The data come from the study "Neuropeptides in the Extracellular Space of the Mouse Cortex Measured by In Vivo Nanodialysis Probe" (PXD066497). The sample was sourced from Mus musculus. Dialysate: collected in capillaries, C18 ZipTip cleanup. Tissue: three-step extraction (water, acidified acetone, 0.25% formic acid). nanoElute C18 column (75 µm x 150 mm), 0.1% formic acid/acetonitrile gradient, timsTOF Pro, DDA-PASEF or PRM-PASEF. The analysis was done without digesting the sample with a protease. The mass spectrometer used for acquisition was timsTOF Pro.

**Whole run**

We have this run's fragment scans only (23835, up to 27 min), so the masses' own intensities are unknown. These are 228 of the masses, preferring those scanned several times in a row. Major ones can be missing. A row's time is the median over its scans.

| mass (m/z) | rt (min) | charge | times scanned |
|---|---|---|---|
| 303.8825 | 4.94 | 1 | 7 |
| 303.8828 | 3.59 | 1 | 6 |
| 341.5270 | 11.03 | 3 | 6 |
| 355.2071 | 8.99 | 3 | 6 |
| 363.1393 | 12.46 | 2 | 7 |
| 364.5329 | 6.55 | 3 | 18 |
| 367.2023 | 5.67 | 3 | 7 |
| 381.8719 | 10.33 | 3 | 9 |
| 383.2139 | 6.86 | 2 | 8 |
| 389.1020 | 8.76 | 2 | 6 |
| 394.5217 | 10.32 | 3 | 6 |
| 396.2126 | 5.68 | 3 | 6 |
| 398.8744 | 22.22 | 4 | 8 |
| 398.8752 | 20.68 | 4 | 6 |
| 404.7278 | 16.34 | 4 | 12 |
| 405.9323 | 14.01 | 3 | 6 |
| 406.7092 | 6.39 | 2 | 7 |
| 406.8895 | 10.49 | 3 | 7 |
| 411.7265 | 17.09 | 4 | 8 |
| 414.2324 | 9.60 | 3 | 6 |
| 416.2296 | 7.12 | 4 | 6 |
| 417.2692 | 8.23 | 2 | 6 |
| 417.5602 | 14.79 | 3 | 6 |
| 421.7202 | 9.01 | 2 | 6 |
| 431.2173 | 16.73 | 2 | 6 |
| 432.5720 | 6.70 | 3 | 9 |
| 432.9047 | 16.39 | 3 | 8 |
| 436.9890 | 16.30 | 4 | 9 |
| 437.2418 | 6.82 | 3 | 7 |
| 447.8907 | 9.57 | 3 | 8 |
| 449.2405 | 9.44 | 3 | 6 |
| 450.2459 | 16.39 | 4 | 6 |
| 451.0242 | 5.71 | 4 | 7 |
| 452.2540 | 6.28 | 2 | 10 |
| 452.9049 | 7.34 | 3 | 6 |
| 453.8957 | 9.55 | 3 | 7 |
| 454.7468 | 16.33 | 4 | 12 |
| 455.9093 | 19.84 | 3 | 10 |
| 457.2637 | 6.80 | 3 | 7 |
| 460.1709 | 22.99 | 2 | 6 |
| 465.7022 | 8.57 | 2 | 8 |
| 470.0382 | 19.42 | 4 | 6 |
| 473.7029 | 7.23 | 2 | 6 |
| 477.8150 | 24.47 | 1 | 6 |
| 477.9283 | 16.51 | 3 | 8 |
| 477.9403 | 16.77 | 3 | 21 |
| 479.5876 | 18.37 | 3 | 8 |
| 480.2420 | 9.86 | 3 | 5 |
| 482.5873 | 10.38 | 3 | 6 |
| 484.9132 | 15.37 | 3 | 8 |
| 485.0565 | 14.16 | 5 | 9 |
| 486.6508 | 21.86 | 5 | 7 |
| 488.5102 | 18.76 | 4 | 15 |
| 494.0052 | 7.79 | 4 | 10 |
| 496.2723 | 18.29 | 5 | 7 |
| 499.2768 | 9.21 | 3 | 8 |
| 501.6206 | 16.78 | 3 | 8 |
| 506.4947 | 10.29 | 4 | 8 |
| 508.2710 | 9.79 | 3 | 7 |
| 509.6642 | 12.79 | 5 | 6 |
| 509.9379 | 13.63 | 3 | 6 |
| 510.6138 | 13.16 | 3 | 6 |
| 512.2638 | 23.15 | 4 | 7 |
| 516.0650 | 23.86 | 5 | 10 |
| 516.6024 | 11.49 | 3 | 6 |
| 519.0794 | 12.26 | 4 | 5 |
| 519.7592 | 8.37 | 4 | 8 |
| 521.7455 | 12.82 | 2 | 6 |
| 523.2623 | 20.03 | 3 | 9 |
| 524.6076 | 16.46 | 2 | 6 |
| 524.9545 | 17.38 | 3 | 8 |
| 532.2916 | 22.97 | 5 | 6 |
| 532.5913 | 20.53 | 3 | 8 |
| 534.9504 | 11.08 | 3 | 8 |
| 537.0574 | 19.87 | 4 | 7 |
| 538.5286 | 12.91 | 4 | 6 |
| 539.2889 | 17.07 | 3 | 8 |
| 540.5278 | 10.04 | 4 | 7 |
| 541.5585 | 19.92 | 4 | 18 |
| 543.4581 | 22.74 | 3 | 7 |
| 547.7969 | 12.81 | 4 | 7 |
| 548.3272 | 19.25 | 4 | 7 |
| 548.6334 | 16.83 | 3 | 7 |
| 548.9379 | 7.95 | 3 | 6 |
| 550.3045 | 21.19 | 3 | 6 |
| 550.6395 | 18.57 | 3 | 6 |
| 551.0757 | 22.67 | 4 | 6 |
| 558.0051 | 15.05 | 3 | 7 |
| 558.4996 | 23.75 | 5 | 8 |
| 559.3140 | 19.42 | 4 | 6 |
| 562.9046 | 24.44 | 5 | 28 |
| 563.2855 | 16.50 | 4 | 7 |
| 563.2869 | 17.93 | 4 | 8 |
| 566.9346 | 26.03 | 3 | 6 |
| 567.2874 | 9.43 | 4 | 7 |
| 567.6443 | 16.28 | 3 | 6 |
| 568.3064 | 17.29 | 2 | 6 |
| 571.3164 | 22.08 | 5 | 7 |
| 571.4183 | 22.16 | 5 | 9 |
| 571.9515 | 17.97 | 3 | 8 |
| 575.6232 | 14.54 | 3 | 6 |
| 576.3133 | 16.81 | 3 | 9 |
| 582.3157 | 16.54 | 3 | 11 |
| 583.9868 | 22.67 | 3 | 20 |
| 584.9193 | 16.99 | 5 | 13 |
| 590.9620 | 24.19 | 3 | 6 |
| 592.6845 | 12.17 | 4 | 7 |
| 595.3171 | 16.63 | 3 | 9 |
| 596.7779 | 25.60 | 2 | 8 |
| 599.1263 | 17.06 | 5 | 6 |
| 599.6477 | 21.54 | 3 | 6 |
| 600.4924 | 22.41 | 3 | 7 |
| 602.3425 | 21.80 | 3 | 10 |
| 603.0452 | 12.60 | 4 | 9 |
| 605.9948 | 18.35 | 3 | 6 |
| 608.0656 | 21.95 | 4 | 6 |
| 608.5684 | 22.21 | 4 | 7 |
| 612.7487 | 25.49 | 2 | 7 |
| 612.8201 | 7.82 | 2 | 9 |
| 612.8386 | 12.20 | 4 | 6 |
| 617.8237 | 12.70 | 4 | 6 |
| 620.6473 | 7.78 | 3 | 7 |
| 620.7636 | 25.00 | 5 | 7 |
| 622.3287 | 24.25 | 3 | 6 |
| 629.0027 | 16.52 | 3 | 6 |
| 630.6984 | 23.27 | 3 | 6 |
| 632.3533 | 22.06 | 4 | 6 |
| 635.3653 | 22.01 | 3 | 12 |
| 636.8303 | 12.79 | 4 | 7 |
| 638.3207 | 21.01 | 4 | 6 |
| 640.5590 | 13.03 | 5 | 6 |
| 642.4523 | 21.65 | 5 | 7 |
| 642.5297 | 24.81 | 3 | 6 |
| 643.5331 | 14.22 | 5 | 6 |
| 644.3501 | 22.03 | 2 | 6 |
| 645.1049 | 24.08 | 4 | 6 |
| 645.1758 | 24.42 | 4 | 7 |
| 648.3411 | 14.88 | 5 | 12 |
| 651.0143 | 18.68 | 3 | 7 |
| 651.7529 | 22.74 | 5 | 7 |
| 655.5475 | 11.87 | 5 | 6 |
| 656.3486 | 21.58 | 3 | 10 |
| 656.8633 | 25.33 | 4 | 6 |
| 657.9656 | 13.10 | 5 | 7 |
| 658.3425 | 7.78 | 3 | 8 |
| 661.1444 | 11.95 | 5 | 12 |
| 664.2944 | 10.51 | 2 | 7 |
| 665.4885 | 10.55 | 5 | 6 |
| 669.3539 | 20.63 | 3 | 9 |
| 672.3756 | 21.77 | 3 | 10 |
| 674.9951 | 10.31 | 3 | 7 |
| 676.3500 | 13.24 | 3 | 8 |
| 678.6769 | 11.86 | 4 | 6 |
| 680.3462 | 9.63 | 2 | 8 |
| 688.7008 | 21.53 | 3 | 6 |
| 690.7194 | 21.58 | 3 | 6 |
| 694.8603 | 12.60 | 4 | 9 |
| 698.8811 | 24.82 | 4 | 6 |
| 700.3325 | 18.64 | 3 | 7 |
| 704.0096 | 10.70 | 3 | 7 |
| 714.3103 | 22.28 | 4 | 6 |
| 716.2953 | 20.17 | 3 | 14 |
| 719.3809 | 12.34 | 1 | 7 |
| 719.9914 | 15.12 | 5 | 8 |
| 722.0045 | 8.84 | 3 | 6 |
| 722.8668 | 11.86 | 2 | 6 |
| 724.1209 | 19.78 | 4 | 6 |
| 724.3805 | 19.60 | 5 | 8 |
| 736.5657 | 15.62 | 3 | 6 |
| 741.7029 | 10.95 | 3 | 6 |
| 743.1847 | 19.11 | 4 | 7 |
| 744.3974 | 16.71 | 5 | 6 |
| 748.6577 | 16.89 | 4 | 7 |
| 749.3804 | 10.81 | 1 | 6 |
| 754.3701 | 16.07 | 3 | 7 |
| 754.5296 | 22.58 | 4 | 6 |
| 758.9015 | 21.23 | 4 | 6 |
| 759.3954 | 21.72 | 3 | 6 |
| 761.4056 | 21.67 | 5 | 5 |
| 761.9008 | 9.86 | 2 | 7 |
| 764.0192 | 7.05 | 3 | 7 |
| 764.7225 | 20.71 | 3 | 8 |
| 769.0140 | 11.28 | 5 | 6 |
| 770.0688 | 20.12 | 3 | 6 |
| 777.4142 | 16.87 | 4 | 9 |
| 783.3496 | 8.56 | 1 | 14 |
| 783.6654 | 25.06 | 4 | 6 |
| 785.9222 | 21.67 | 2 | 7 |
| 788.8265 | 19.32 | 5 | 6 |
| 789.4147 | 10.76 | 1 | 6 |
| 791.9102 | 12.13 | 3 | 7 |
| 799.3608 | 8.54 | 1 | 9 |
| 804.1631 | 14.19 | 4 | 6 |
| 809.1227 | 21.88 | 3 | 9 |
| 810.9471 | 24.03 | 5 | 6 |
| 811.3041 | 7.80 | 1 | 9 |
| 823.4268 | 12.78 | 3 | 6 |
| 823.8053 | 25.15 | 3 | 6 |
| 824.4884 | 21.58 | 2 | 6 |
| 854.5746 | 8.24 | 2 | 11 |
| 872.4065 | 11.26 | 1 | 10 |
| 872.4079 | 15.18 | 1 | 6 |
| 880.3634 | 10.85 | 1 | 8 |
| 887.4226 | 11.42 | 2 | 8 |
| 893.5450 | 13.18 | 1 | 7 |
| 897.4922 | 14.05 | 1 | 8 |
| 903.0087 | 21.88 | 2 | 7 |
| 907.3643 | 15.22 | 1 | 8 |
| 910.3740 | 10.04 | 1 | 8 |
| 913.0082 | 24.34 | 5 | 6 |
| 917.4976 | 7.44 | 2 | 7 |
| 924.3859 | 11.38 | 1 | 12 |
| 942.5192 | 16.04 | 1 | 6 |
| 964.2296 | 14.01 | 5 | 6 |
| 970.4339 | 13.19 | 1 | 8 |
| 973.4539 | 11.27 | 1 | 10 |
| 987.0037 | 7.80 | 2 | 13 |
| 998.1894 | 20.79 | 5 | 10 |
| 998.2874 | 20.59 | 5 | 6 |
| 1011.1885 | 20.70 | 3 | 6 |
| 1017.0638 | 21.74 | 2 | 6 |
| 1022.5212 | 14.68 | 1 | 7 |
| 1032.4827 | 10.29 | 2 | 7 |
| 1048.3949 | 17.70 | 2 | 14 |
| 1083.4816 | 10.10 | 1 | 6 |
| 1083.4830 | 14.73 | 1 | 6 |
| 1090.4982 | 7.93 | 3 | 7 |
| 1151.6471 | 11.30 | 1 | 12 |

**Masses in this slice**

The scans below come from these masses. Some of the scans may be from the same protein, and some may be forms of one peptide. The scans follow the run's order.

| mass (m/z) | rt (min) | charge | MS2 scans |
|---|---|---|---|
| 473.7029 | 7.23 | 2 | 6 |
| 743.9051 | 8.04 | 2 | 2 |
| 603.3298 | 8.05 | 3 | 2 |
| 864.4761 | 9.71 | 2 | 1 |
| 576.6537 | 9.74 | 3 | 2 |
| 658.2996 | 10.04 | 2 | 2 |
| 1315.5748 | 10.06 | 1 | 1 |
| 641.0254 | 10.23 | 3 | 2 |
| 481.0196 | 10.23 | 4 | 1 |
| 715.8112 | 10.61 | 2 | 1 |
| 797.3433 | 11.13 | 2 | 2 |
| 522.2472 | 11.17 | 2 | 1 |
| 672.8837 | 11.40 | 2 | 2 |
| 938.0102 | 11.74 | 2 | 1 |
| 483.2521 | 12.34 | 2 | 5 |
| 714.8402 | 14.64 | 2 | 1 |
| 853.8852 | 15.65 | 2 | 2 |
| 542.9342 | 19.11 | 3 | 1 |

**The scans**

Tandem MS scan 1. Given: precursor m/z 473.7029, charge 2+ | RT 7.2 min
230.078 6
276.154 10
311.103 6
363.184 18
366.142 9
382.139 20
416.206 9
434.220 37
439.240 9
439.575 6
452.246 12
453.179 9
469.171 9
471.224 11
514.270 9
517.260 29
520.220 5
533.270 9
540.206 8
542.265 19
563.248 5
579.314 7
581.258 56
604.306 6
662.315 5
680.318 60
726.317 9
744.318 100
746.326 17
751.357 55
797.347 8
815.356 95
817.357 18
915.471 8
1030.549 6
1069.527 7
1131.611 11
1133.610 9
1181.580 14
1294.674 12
Match: MAYM[Oxidation]ASKE
How sure: firm
Source protein: Glyceraldehyde-3-phosphate dehydrogenase (Gapdh, P16858)
Identified fragments: 744.318 -> y6, 815.356 -> y7, 680.318 -> y6-CH4SO, 581.258 -> y5, 751.357 -> y7-CH4SO, 434.220 -> y4, 517.260 -> y5-CH4SO, 382.139 -> internal-AYM[Oxidation], 363.184 -> y3, 276.154 -> y2, 366.142 -> b3, 416.206 -> y4-H2O, 453.179 -> internal-AYM[Oxidation]A, 726.317 -> y6-H2O, 469.171 -> internal-YM[Oxidation]AS, 797.347 -> y7-H2O, 311.103 -> internal-YM[Oxidation], 563.248 -> y5-H2O, 520.220 -> b5-CH4SO

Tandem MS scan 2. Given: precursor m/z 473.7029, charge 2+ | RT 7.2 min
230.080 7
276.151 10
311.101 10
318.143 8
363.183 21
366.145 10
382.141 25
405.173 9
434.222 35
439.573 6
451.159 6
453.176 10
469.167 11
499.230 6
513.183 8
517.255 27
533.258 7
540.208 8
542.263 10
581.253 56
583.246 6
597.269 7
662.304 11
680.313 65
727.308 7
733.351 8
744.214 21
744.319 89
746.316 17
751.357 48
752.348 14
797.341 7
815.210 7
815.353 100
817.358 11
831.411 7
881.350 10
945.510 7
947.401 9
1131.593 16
The same precursor as scan 1 and at about the same time. Shared peaks include scan 1's b3, y2, y3, y4, y5, y6 and y7.
Match: MAYM[Oxidation]ASKE
How sure: firm
Source protein: Glyceraldehyde-3-phosphate dehydrogenase (Gapdh, P16858)
Identified fragments: 815.353 -> y7, 744.319 -> y6, 581.253 -> y5, 751.357 -> y7-CH4SO, 434.222 -> y4, 517.255 -> y5-CH4SO, 382.141 -> internal-AYM[Oxidation], 363.183 -> y3, 453.176 -> internal-AYM[Oxidation]A, 366.145 -> b3, 311.101 -> internal-YM[Oxidation], 276.151 -> y2, 513.183 -> b4, 797.341 -> y7-H2O

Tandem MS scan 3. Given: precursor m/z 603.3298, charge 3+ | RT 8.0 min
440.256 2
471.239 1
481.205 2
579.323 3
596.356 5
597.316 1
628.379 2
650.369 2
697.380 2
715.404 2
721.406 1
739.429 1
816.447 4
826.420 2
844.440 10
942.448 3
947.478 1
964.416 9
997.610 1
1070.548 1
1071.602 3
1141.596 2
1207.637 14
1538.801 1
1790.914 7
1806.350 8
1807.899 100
Match: RILTGSSEPEAAPAPRR
How sure: good
Source protein: ProSAAS (Pcsk1n, Q9QXV0)
Identified fragments: 844.440 -> b8, 596.356 -> y5, 715.404 -> b7, 1141.596 -> b11, 628.379 -> b6, 650.369 -> y6-NH3, 1538.801 -> y15, 721.406 -> y7-NH3, 597.316 -> prec-H2O^3+, 1070.548 -> b10

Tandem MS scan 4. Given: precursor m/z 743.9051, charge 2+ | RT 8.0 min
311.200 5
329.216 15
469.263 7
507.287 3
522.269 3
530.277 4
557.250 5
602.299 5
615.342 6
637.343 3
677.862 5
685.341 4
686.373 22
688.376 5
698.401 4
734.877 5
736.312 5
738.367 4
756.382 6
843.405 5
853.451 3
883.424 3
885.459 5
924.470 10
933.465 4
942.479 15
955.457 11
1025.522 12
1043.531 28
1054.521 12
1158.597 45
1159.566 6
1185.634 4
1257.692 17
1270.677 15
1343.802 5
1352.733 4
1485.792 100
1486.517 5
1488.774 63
Match: TKVPETTQKASVTP
How sure: good
Source protein: GTP:AMP phosphotransferase AK3, mitochondrial (Ak3, Q9WTP7)
Identified fragments: 1158.597 -> y11, 1043.531 -> y10-H2O, 686.373 -> b13^2+, 329.216 -> b3, 1270.677 -> b12, 677.862 -> b13-NH3^2+, 885.459 -> b8, 557.250 -> internal-PETTQ, 311.200 -> b3-H2O, 507.287 -> b9^2+, 522.269 -> y10-H2O^2+

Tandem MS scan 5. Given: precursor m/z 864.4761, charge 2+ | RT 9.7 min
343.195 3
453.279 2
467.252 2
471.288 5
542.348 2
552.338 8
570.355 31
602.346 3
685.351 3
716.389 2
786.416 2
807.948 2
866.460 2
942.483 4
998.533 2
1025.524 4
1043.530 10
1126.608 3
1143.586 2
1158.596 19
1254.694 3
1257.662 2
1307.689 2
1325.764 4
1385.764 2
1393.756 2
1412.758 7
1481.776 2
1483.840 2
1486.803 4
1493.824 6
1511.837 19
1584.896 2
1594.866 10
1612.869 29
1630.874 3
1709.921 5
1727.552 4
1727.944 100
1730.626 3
Against scan 4, this peptide measures about 241.14 Da heavier. Recurring here: scan 4's y11. Shifted by that mass: that scan's b3 to 570.355 (b5 here), b8 to 1126.608 (b10 here), b12 to 1511.837 (b14 here).
Match: LQTKVPETTQKASVTP
How sure: firm
Source protein: GTP:AMP phosphotransferase AK3, mitochondrial (Ak3, Q9WTP7)
Identified fragments: 1727.944 -> prec, 570.355 -> b5, 1612.869 -> b15, 1511.837 -> b14, 1158.596 -> y11, 1594.866 -> b15-H2O, 1043.530 -> y10-H2O, 552.338 -> b5-H2O, 1412.758 -> b13, 1493.824 -> b14-H2O, 471.288 -> b4, 1486.803 -> y14, 685.351 -> internal-PETTQK, 602.346 -> y6, 343.195 -> b3, 1254.694 -> b11, 1126.608 -> b10, 1257.662 -> y12, 453.279 -> b4-H2O, 807.948 -> y15^2+, 1483.840 -> a14, 1385.764 -> y13, 998.533 -> b9

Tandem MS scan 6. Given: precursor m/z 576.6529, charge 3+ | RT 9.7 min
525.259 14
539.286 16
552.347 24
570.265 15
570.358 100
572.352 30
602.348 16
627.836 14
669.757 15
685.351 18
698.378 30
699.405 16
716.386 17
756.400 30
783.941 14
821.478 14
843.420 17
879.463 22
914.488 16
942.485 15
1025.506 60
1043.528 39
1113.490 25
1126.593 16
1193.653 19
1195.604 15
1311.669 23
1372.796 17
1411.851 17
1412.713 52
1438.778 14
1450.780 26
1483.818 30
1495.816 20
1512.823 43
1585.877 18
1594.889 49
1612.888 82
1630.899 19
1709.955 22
Same neutral mass as scan 5, in a different charge state and at about the same time. Recurring here: scan 5's b5, b10, b15 and y6.
Match: LQTKVPETTQKASVTP
How sure: tentative
Source protein: GTP:AMP phosphotransferase AK3, mitochondrial (Ak3, Q9WTP7), if the peptide is right
Identified fragments: 570.358 -> b5, 1612.888 -> b15, 1594.889 -> b15-H2O, 1043.528 -> y10-H2O, 698.378 -> b13-NH3^2+, 552.347 -> b5-H2O, 685.351 -> internal-PETTQK, 914.488 -> y9-H2O, 602.348 -> y6, 1126.593 -> b10

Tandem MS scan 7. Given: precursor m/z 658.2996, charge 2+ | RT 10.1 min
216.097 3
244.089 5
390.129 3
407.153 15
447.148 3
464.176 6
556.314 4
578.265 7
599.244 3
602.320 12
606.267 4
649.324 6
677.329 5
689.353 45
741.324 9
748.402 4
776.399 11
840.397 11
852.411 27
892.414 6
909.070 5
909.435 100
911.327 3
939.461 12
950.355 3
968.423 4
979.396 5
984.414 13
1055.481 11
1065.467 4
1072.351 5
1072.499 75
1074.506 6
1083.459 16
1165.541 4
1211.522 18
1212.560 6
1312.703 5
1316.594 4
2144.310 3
Match: NEYGYSNRVVD
How sure: firm
Source protein: Glyceraldehyde-3-phosphate dehydrogenase (Gapdh, P16858) (or a close relative)
Identified fragments: 909.435 -> y8, 1072.499 -> y9, 689.353 -> y6, 852.411 -> y7, 407.153 -> b3, 984.414 -> b8, 602.320 -> y5, 1055.481 -> y9-NH3, 892.414 -> y8-NH3, 464.176 -> b4, 244.089 -> b2, 1065.467 -> b9-H2O, 390.129 -> b3-NH3, 216.097 -> a2, 447.148 -> b4-NH3

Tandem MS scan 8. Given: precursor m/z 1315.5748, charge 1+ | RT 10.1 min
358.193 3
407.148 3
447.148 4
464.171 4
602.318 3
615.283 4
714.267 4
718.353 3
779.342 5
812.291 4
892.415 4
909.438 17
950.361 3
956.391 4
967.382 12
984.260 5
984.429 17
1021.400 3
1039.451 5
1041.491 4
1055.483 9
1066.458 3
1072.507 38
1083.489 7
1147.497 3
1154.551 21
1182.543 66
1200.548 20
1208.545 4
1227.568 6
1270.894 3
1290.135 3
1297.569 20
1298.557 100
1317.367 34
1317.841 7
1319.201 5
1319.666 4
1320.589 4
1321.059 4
The same neutral mass as scan 7, at another charge and at about the same time. Shared peaks include that scan's b3, b4, b8, y5, y8 and y9.
Match: NEYGYSNRVVD
How sure: good
Source protein: Glyceraldehyde-3-phosphate dehydrogenase (Gapdh, P16858) (or a close relative)
Identified fragments: 1298.557 -> prec-NH3, 1182.543 -> b10, 1072.507 -> y9, 1154.551 -> a10, 1297.569 -> prec-H2O, 984.429 -> b8, 909.438 -> y8, 967.382 -> b8-NH3, 1055.483 -> y9-NH3, 1083.489 -> b9, 714.267 -> b6, 464.171 -> b4, 892.415 -> y8-NH3, 407.148 -> b3, 602.318 -> y5, 1066.458 -> b9-NH3

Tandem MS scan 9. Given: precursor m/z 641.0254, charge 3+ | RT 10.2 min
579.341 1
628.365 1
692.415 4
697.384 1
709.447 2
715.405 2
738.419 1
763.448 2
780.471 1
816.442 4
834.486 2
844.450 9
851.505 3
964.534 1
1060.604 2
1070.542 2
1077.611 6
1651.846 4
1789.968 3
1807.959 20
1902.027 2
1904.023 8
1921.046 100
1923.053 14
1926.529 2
Compared with scan 3, the neutral mass is about 113.09 Da heavier. Shared peaks include scan 3's b6, b7, b8 and b10. Shifted by that mass: scan 3's y5 to 709.447 (y6 here).
Match: RILTGSSEPEAAPAPRRL
How sure: good
Source protein: ProSAAS (Pcsk1n, Q9QXV0)
Identified fragments: 1921.046 -> prec, 844.450 -> b8, 1077.611 -> y10, 1651.846 -> y16, 692.415 -> y6-NH3, 851.505 -> y8, 1789.968 -> b17, 709.447 -> y6, 1070.542 -> b10, 715.405 -> b7, 834.486 -> y8-NH3, 763.448 -> y7-NH3, 1060.604 -> y10-NH3, 780.471 -> y7, 697.384 -> b7-H2O, 628.365 -> b6

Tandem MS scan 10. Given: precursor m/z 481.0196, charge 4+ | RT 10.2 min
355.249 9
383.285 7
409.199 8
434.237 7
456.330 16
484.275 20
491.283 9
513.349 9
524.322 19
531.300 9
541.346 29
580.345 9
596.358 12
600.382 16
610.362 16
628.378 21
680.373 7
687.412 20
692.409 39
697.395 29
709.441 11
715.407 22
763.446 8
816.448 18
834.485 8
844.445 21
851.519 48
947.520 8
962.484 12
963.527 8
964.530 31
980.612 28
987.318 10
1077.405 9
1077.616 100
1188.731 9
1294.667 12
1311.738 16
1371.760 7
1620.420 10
Same neutral mass as scan 9, at another charge and at about the same time. Recurring here: that scan's b6, b7, b8, y6, y8 and y10.
Match: RILTGSSEPEAAPAPRRL
How sure: good
Source protein: ProSAAS (Pcsk1n, Q9QXV0)
Identified fragments: 1077.616 -> y10, 851.519 -> y8, 692.409 -> y6-NH3, 697.395 -> b7-H2O, 541.346 -> b5, 715.407 -> b7, 844.445 -> b8, 628.378 -> b6, 687.412 -> a7, 524.322 -> b5-NH3, 600.382 -> a6, 610.362 -> b6-H2O, 709.441 -> y6, 513.349 -> a5, 834.485 -> y8-NH3, 963.527 -> y9-NH3, 763.446 -> y7-NH3

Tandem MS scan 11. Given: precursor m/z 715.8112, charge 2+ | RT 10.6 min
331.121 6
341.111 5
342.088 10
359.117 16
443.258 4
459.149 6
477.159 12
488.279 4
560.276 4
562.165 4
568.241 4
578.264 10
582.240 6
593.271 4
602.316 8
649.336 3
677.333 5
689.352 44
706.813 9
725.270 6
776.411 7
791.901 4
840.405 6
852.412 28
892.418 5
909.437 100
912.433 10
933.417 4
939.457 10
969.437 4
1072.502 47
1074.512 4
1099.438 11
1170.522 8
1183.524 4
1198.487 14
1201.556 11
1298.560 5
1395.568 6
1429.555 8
Compared with scan 7, this peptide measures about 115.02 Da heavier. Recurring here: scan 7's y5, y6, y7, y8 and y9. Moved by the same mass: that scan's b2 to 359.117 (b3 here), b8 to 1099.438 (b9 here).
Match: DNEYGYSNRVVD
How sure: firm
Source protein: Glyceraldehyde-3-phosphate dehydrogenase (Gapdh, P16858) (or a close relative)
Identified fragments: 909.437 -> y8, 1072.502 -> y9, 689.352 -> y6, 852.412 -> y7, 359.117 -> b3, 1198.487 -> b10, 1201.556 -> y10, 1099.438 -> b9, 342.088 -> b3-NH3, 706.813 -> prec-H2O^2+, 602.316 -> y5, 331.121 -> a3, 892.418 -> y8-NH3, 341.111 -> b3-H2O, 1298.560 -> y11-NH3, 562.165 -> b5-NH3, 1183.524 -> y10-H2O, 488.279 -> y4

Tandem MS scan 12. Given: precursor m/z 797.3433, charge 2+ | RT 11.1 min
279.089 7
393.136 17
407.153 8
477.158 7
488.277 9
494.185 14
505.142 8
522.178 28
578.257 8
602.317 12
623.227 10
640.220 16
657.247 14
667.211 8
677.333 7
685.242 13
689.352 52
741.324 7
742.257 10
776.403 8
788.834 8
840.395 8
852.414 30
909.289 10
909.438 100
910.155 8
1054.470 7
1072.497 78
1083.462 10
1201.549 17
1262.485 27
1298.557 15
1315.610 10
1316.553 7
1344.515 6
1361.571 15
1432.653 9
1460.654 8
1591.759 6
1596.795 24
Compared with scan 11, this peptide measures about 163.06 Da heavier. The peaks in common include scan 11's y4, y5, y6, y7, y8, y9 and y10. Shifted by that mass: that scan's b3 to 522.178 (b4 here), b9 to 1262.485 (b10 here), b10 to 1361.571 (b11 here).
Match: YDNEYGYSNRVVD
How sure: firm
Source protein: Glyceraldehyde-3-phosphate dehydrogenase (Gapdh, P16858) (or a close relative)
Identified fragments: 909.438 -> y8, 1072.497 -> y9, 689.352 -> y6, 852.414 -> y7, 522.178 -> b4, 1262.485 -> b10, 1201.549 -> y10, 393.136 -> b3, 1361.571 -> b11, 1298.557 -> y11-NH3, 657.247 -> a5, 494.185 -> a4, 685.242 -> b5, 602.317 -> y5, 742.257 -> b6, 623.227 -> b10-NH3^2+, 488.277 -> y4, 1460.654 -> b12, 407.153 -> internal-NEY, 788.834 -> prec-NH3^2+, 1054.470 -> y9-H2O, 1344.515 -> b11-NH3

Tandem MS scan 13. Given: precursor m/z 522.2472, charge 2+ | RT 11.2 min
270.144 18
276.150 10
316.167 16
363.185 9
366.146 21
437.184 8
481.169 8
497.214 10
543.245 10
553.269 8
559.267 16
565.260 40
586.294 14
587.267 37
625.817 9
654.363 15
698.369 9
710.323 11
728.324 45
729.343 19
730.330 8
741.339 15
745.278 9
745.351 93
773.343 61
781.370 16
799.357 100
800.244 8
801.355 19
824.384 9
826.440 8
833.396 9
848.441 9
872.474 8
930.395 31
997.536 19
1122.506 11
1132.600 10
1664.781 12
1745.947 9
Match: LMAYMASKE
How sure: firm
Source protein: Glyceraldehyde-3-phosphate dehydrogenase (Gapdh, P16858)
Identified fragments: 799.357 -> y7, 728.324 -> y6, 565.260 -> y5, 930.395 -> y8, 366.146 -> internal-MAY, 316.167 -> b3, 710.323 -> y6-H2O, 276.150 -> y2, 363.185 -> y3, 437.184 -> internal-AYMA

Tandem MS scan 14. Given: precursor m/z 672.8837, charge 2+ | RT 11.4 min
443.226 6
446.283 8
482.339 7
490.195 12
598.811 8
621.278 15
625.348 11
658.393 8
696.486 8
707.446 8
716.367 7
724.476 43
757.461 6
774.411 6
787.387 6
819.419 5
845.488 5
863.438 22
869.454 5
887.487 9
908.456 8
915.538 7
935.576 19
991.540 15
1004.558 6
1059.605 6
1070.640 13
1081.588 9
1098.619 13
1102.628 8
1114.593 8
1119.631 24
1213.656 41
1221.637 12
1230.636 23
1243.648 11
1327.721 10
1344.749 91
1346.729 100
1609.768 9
Match: VILRKNPNYDL
How sure: good
Source protein: 26S proteasome non-ATPase regulatory subunit 2 (Psmd2, Q8VDM4)
Identified fragments: 1344.749 -> prec, 724.476 -> b6, 1213.656 -> b10, 863.438 -> y7, 935.576 -> b8, 621.278 -> y5, 1070.640 -> a9, 1098.619 -> b9, 1081.588 -> b9-NH3, 696.486 -> a6, 707.446 -> b6-NH3, 598.811 -> b10-NH3^2+, 1114.593 -> y9-H2O, 482.339 -> b4

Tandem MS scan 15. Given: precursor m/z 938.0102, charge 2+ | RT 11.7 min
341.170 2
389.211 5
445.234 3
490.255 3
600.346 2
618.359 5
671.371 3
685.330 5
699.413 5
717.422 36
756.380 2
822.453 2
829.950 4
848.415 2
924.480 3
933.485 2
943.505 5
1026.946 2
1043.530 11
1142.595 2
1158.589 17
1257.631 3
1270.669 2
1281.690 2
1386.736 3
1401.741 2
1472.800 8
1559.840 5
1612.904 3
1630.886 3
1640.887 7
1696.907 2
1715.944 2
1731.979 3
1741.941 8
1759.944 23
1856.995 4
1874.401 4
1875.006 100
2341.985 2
Compared with scan 5, this peptide measures about 147.07 Da heavier. The peaks in common include scan 5's y11. Shifted by that mass: scan 5's b3 to 490.255 (b4 here), b4 to 618.359 (b5 here), b5 to 717.422 (b6 here), b13 to 1559.840 (b14 here), b15 to 1759.944 (b16 here).
Match: FLQTKVPETTQKASVTP
How sure: good
Source protein: GTP:AMP phosphotransferase AK3, mitochondrial (Ak3, Q9WTP7)
Identified fragments: 1875.006 -> prec, 717.422 -> b6, 1759.944 -> b16, 1158.589 -> y11, 1043.530 -> y10-H2O, 1472.800 -> b13, 1741.941 -> b16-H2O, 1640.887 -> b15-H2O, 699.413 -> b6-H2O, 618.359 -> b5, 389.211 -> b3, 1559.840 -> b14, 943.505 -> b8, 829.950 -> b15^2+, 490.255 -> b4, 600.346 -> b5-H2O

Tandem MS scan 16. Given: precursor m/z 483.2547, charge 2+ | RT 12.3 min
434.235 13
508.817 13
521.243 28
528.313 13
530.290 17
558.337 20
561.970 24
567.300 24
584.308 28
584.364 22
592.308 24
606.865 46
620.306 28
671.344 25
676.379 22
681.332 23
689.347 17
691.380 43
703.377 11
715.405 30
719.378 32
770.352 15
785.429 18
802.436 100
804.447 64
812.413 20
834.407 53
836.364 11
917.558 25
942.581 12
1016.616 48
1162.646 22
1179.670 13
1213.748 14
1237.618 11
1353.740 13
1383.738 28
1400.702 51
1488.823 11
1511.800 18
Match: YSNRVVDL
How sure: firm
Source protein: Glyceraldehyde-3-phosphate dehydrogenase (Gapdh, P16858) (or a close relative)
Identified fragments: 802.436 -> y7, 834.407 -> b7, 691.380 -> a6, 719.378 -> b6, 715.405 -> y6, 620.306 -> b5, 521.243 -> b4

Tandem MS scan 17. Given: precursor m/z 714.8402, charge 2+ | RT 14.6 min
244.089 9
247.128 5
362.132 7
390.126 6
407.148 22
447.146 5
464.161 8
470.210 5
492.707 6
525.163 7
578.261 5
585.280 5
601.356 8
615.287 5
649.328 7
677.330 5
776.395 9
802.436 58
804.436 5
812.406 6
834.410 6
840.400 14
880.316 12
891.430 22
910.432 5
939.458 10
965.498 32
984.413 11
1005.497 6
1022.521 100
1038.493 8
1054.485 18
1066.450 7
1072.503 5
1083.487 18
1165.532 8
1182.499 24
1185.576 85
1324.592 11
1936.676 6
Compared with scan 7, the neutral mass is about 113.08 Da heavier. Recurring here: that scan's b2, b3 and b8. Moved by the same mass: scan 7's y6 to 802.436 (y7 here), y7 to 965.498 (y8 here), y8 to 1022.521 (y9 here), y9 to 1185.576 (y10 here).
Match: NEYGYSNRVVDL
How sure: firm
Source protein: Glyceraldehyde-3-phosphate dehydrogenase (Gapdh, P16858) (or a close relative)
Identified fragments: 1022.521 -> y9, 1185.576 -> y10, 802.436 -> y7, 965.498 -> y8, 407.148 -> b3, 1083.487 -> b9, 984.413 -> b8, 244.089 -> b2, 1165.532 -> b10-NH3, 601.356 -> y5, 1066.450 -> b9-NH3, 492.707 -> b8^2+, 390.126 -> b3-NH3, 1005.497 -> y9-NH3, 447.146 -> b4-NH3, 247.128 -> y2

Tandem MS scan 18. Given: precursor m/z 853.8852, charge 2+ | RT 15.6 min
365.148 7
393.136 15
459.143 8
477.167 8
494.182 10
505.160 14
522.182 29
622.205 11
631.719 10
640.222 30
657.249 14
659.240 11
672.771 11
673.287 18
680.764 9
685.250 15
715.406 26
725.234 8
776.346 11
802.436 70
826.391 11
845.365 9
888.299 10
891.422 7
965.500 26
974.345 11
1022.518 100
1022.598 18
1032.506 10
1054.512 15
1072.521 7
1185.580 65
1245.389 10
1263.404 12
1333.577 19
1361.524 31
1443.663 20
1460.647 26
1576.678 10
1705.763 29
Compared with scan 12, the neutral mass is about 113.08 Da heavier. Shared peaks include that scan's b3, b4, b5 and b12. Moved by the same mass: that scan's y5 to 715.406 (y6 here), y6 to 802.436 (y7 here), y7 to 965.500 (y8 here), y8 to 1022.518 (y9 here), y9 to 1185.580 (y10 here).
Match: YDNEYGYSNRVVDL
How sure: firm
Source protein: Glyceraldehyde-3-phosphate dehydrogenase (Gapdh, P16858) (or a close relative)
Identified fragments: 1022.518 -> y9, 802.436 -> y7, 1185.580 -> y10, 522.182 -> b4, 715.406 -> y6, 965.500 -> y8, 1460.647 -> b12, 393.136 -> b3, 685.250 -> b5, 505.160 -> b4-NH3, 657.249 -> a5, 974.345 -> b8-H2O, 672.771 -> b11-NH3^2+, 494.182 -> a4, 888.299 -> b7-NH3, 845.365 -> prec-NH3^2+, 725.234 -> b6-NH3, 365.148 -> a3

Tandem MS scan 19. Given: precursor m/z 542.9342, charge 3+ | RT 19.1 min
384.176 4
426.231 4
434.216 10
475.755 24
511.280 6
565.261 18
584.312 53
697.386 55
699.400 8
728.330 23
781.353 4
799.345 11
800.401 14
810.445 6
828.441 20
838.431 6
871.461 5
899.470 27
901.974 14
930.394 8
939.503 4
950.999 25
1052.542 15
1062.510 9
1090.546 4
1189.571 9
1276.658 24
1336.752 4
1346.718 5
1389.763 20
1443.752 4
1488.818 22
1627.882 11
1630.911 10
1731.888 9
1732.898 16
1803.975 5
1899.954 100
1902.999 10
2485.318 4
Compared with scan 13, this peptide measures about 583.30 Da heavier. Shared peaks include that scan's y5, y6, y7 and y8. Moved by the same mass: scan 13's b3 to 899.470 (b8 here).
Match: NRVVDLMAYMASKE
How sure: good
Source protein: Glyceraldehyde-3-phosphate dehydrogenase (Gapdh, P16858)
Identified fragments: 697.386 -> b6, 584.312 -> b5, 899.470 -> b8, 728.330 -> y6, 828.441 -> b7, 565.261 -> y5, 799.345 -> y7, 434.216 -> y4, 930.394 -> y8, 810.445 -> b7-H2O, 781.353 -> y7-H2O

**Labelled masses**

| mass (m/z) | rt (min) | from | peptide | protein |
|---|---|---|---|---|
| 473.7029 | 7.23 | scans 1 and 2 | MAYM[Oxidation]ASKE | Gapdh |
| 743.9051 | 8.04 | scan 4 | TKVPETTQKASVTP | Ak3 |
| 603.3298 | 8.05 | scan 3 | RILTGSSEPEAAPAPRR | Pcsk1n |
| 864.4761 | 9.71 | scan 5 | LQTKVPETTQKASVTP | Ak3 |
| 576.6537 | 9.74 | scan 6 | LQTKVPETTQKASVTP (uncertain) | Ak3, if the peptide is right |
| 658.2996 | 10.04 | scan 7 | NEYGYSNRVVD | Gapdh (or a close relative) |
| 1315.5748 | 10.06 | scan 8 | NEYGYSNRVVD | Gapdh (or a close relative) |
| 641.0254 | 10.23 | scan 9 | RILTGSSEPEAAPAPRRL | Pcsk1n |
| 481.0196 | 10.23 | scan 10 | RILTGSSEPEAAPAPRRL | Pcsk1n |
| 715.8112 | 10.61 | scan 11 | DNEYGYSNRVVD | Gapdh (or a close relative) |
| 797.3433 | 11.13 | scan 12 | YDNEYGYSNRVVD | Gapdh (or a close relative) |
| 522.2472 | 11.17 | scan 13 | LMAYMASKE | Gapdh |
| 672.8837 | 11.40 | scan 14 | VILRKNPNYDL | Psmd2 |
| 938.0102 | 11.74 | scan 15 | FLQTKVPETTQKASVTP | Ak3 |
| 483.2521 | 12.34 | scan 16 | YSNRVVDL | Gapdh (or a close relative) |
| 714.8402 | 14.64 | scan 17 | NEYGYSNRVVDL | Gapdh (or a close relative) |
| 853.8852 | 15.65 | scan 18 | YDNEYGYSNRVVDL | Gapdh (or a close relative) |
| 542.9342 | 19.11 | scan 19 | NRVVDLMAYMASKE | Gapdh |

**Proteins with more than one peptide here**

- Scans 1, 2, 7, 8, 11, 12, 13, 16, 17, 18 and 19: 9 peptides of Glyceraldehyde-3-phosphate dehydrogenase (Gapdh, P16858). These scans cover residues 312-333 of its 333 residues. 6 of the peptides could also come from a close relative.
- Scans 3, 9 and 10: 2 peptides of ProSAAS (Pcsk1n, Q9QXV0). These scans cover residues 199-216 of its 258 residues.
- Scans 4, 5 and 15: 3 peptides of GTP:AMP phosphotransferase AK3, mitochondrial (Ak3, Q9WTP7). These scans cover residues 211-227 of its 227 residues. Scan 6 may belong here too.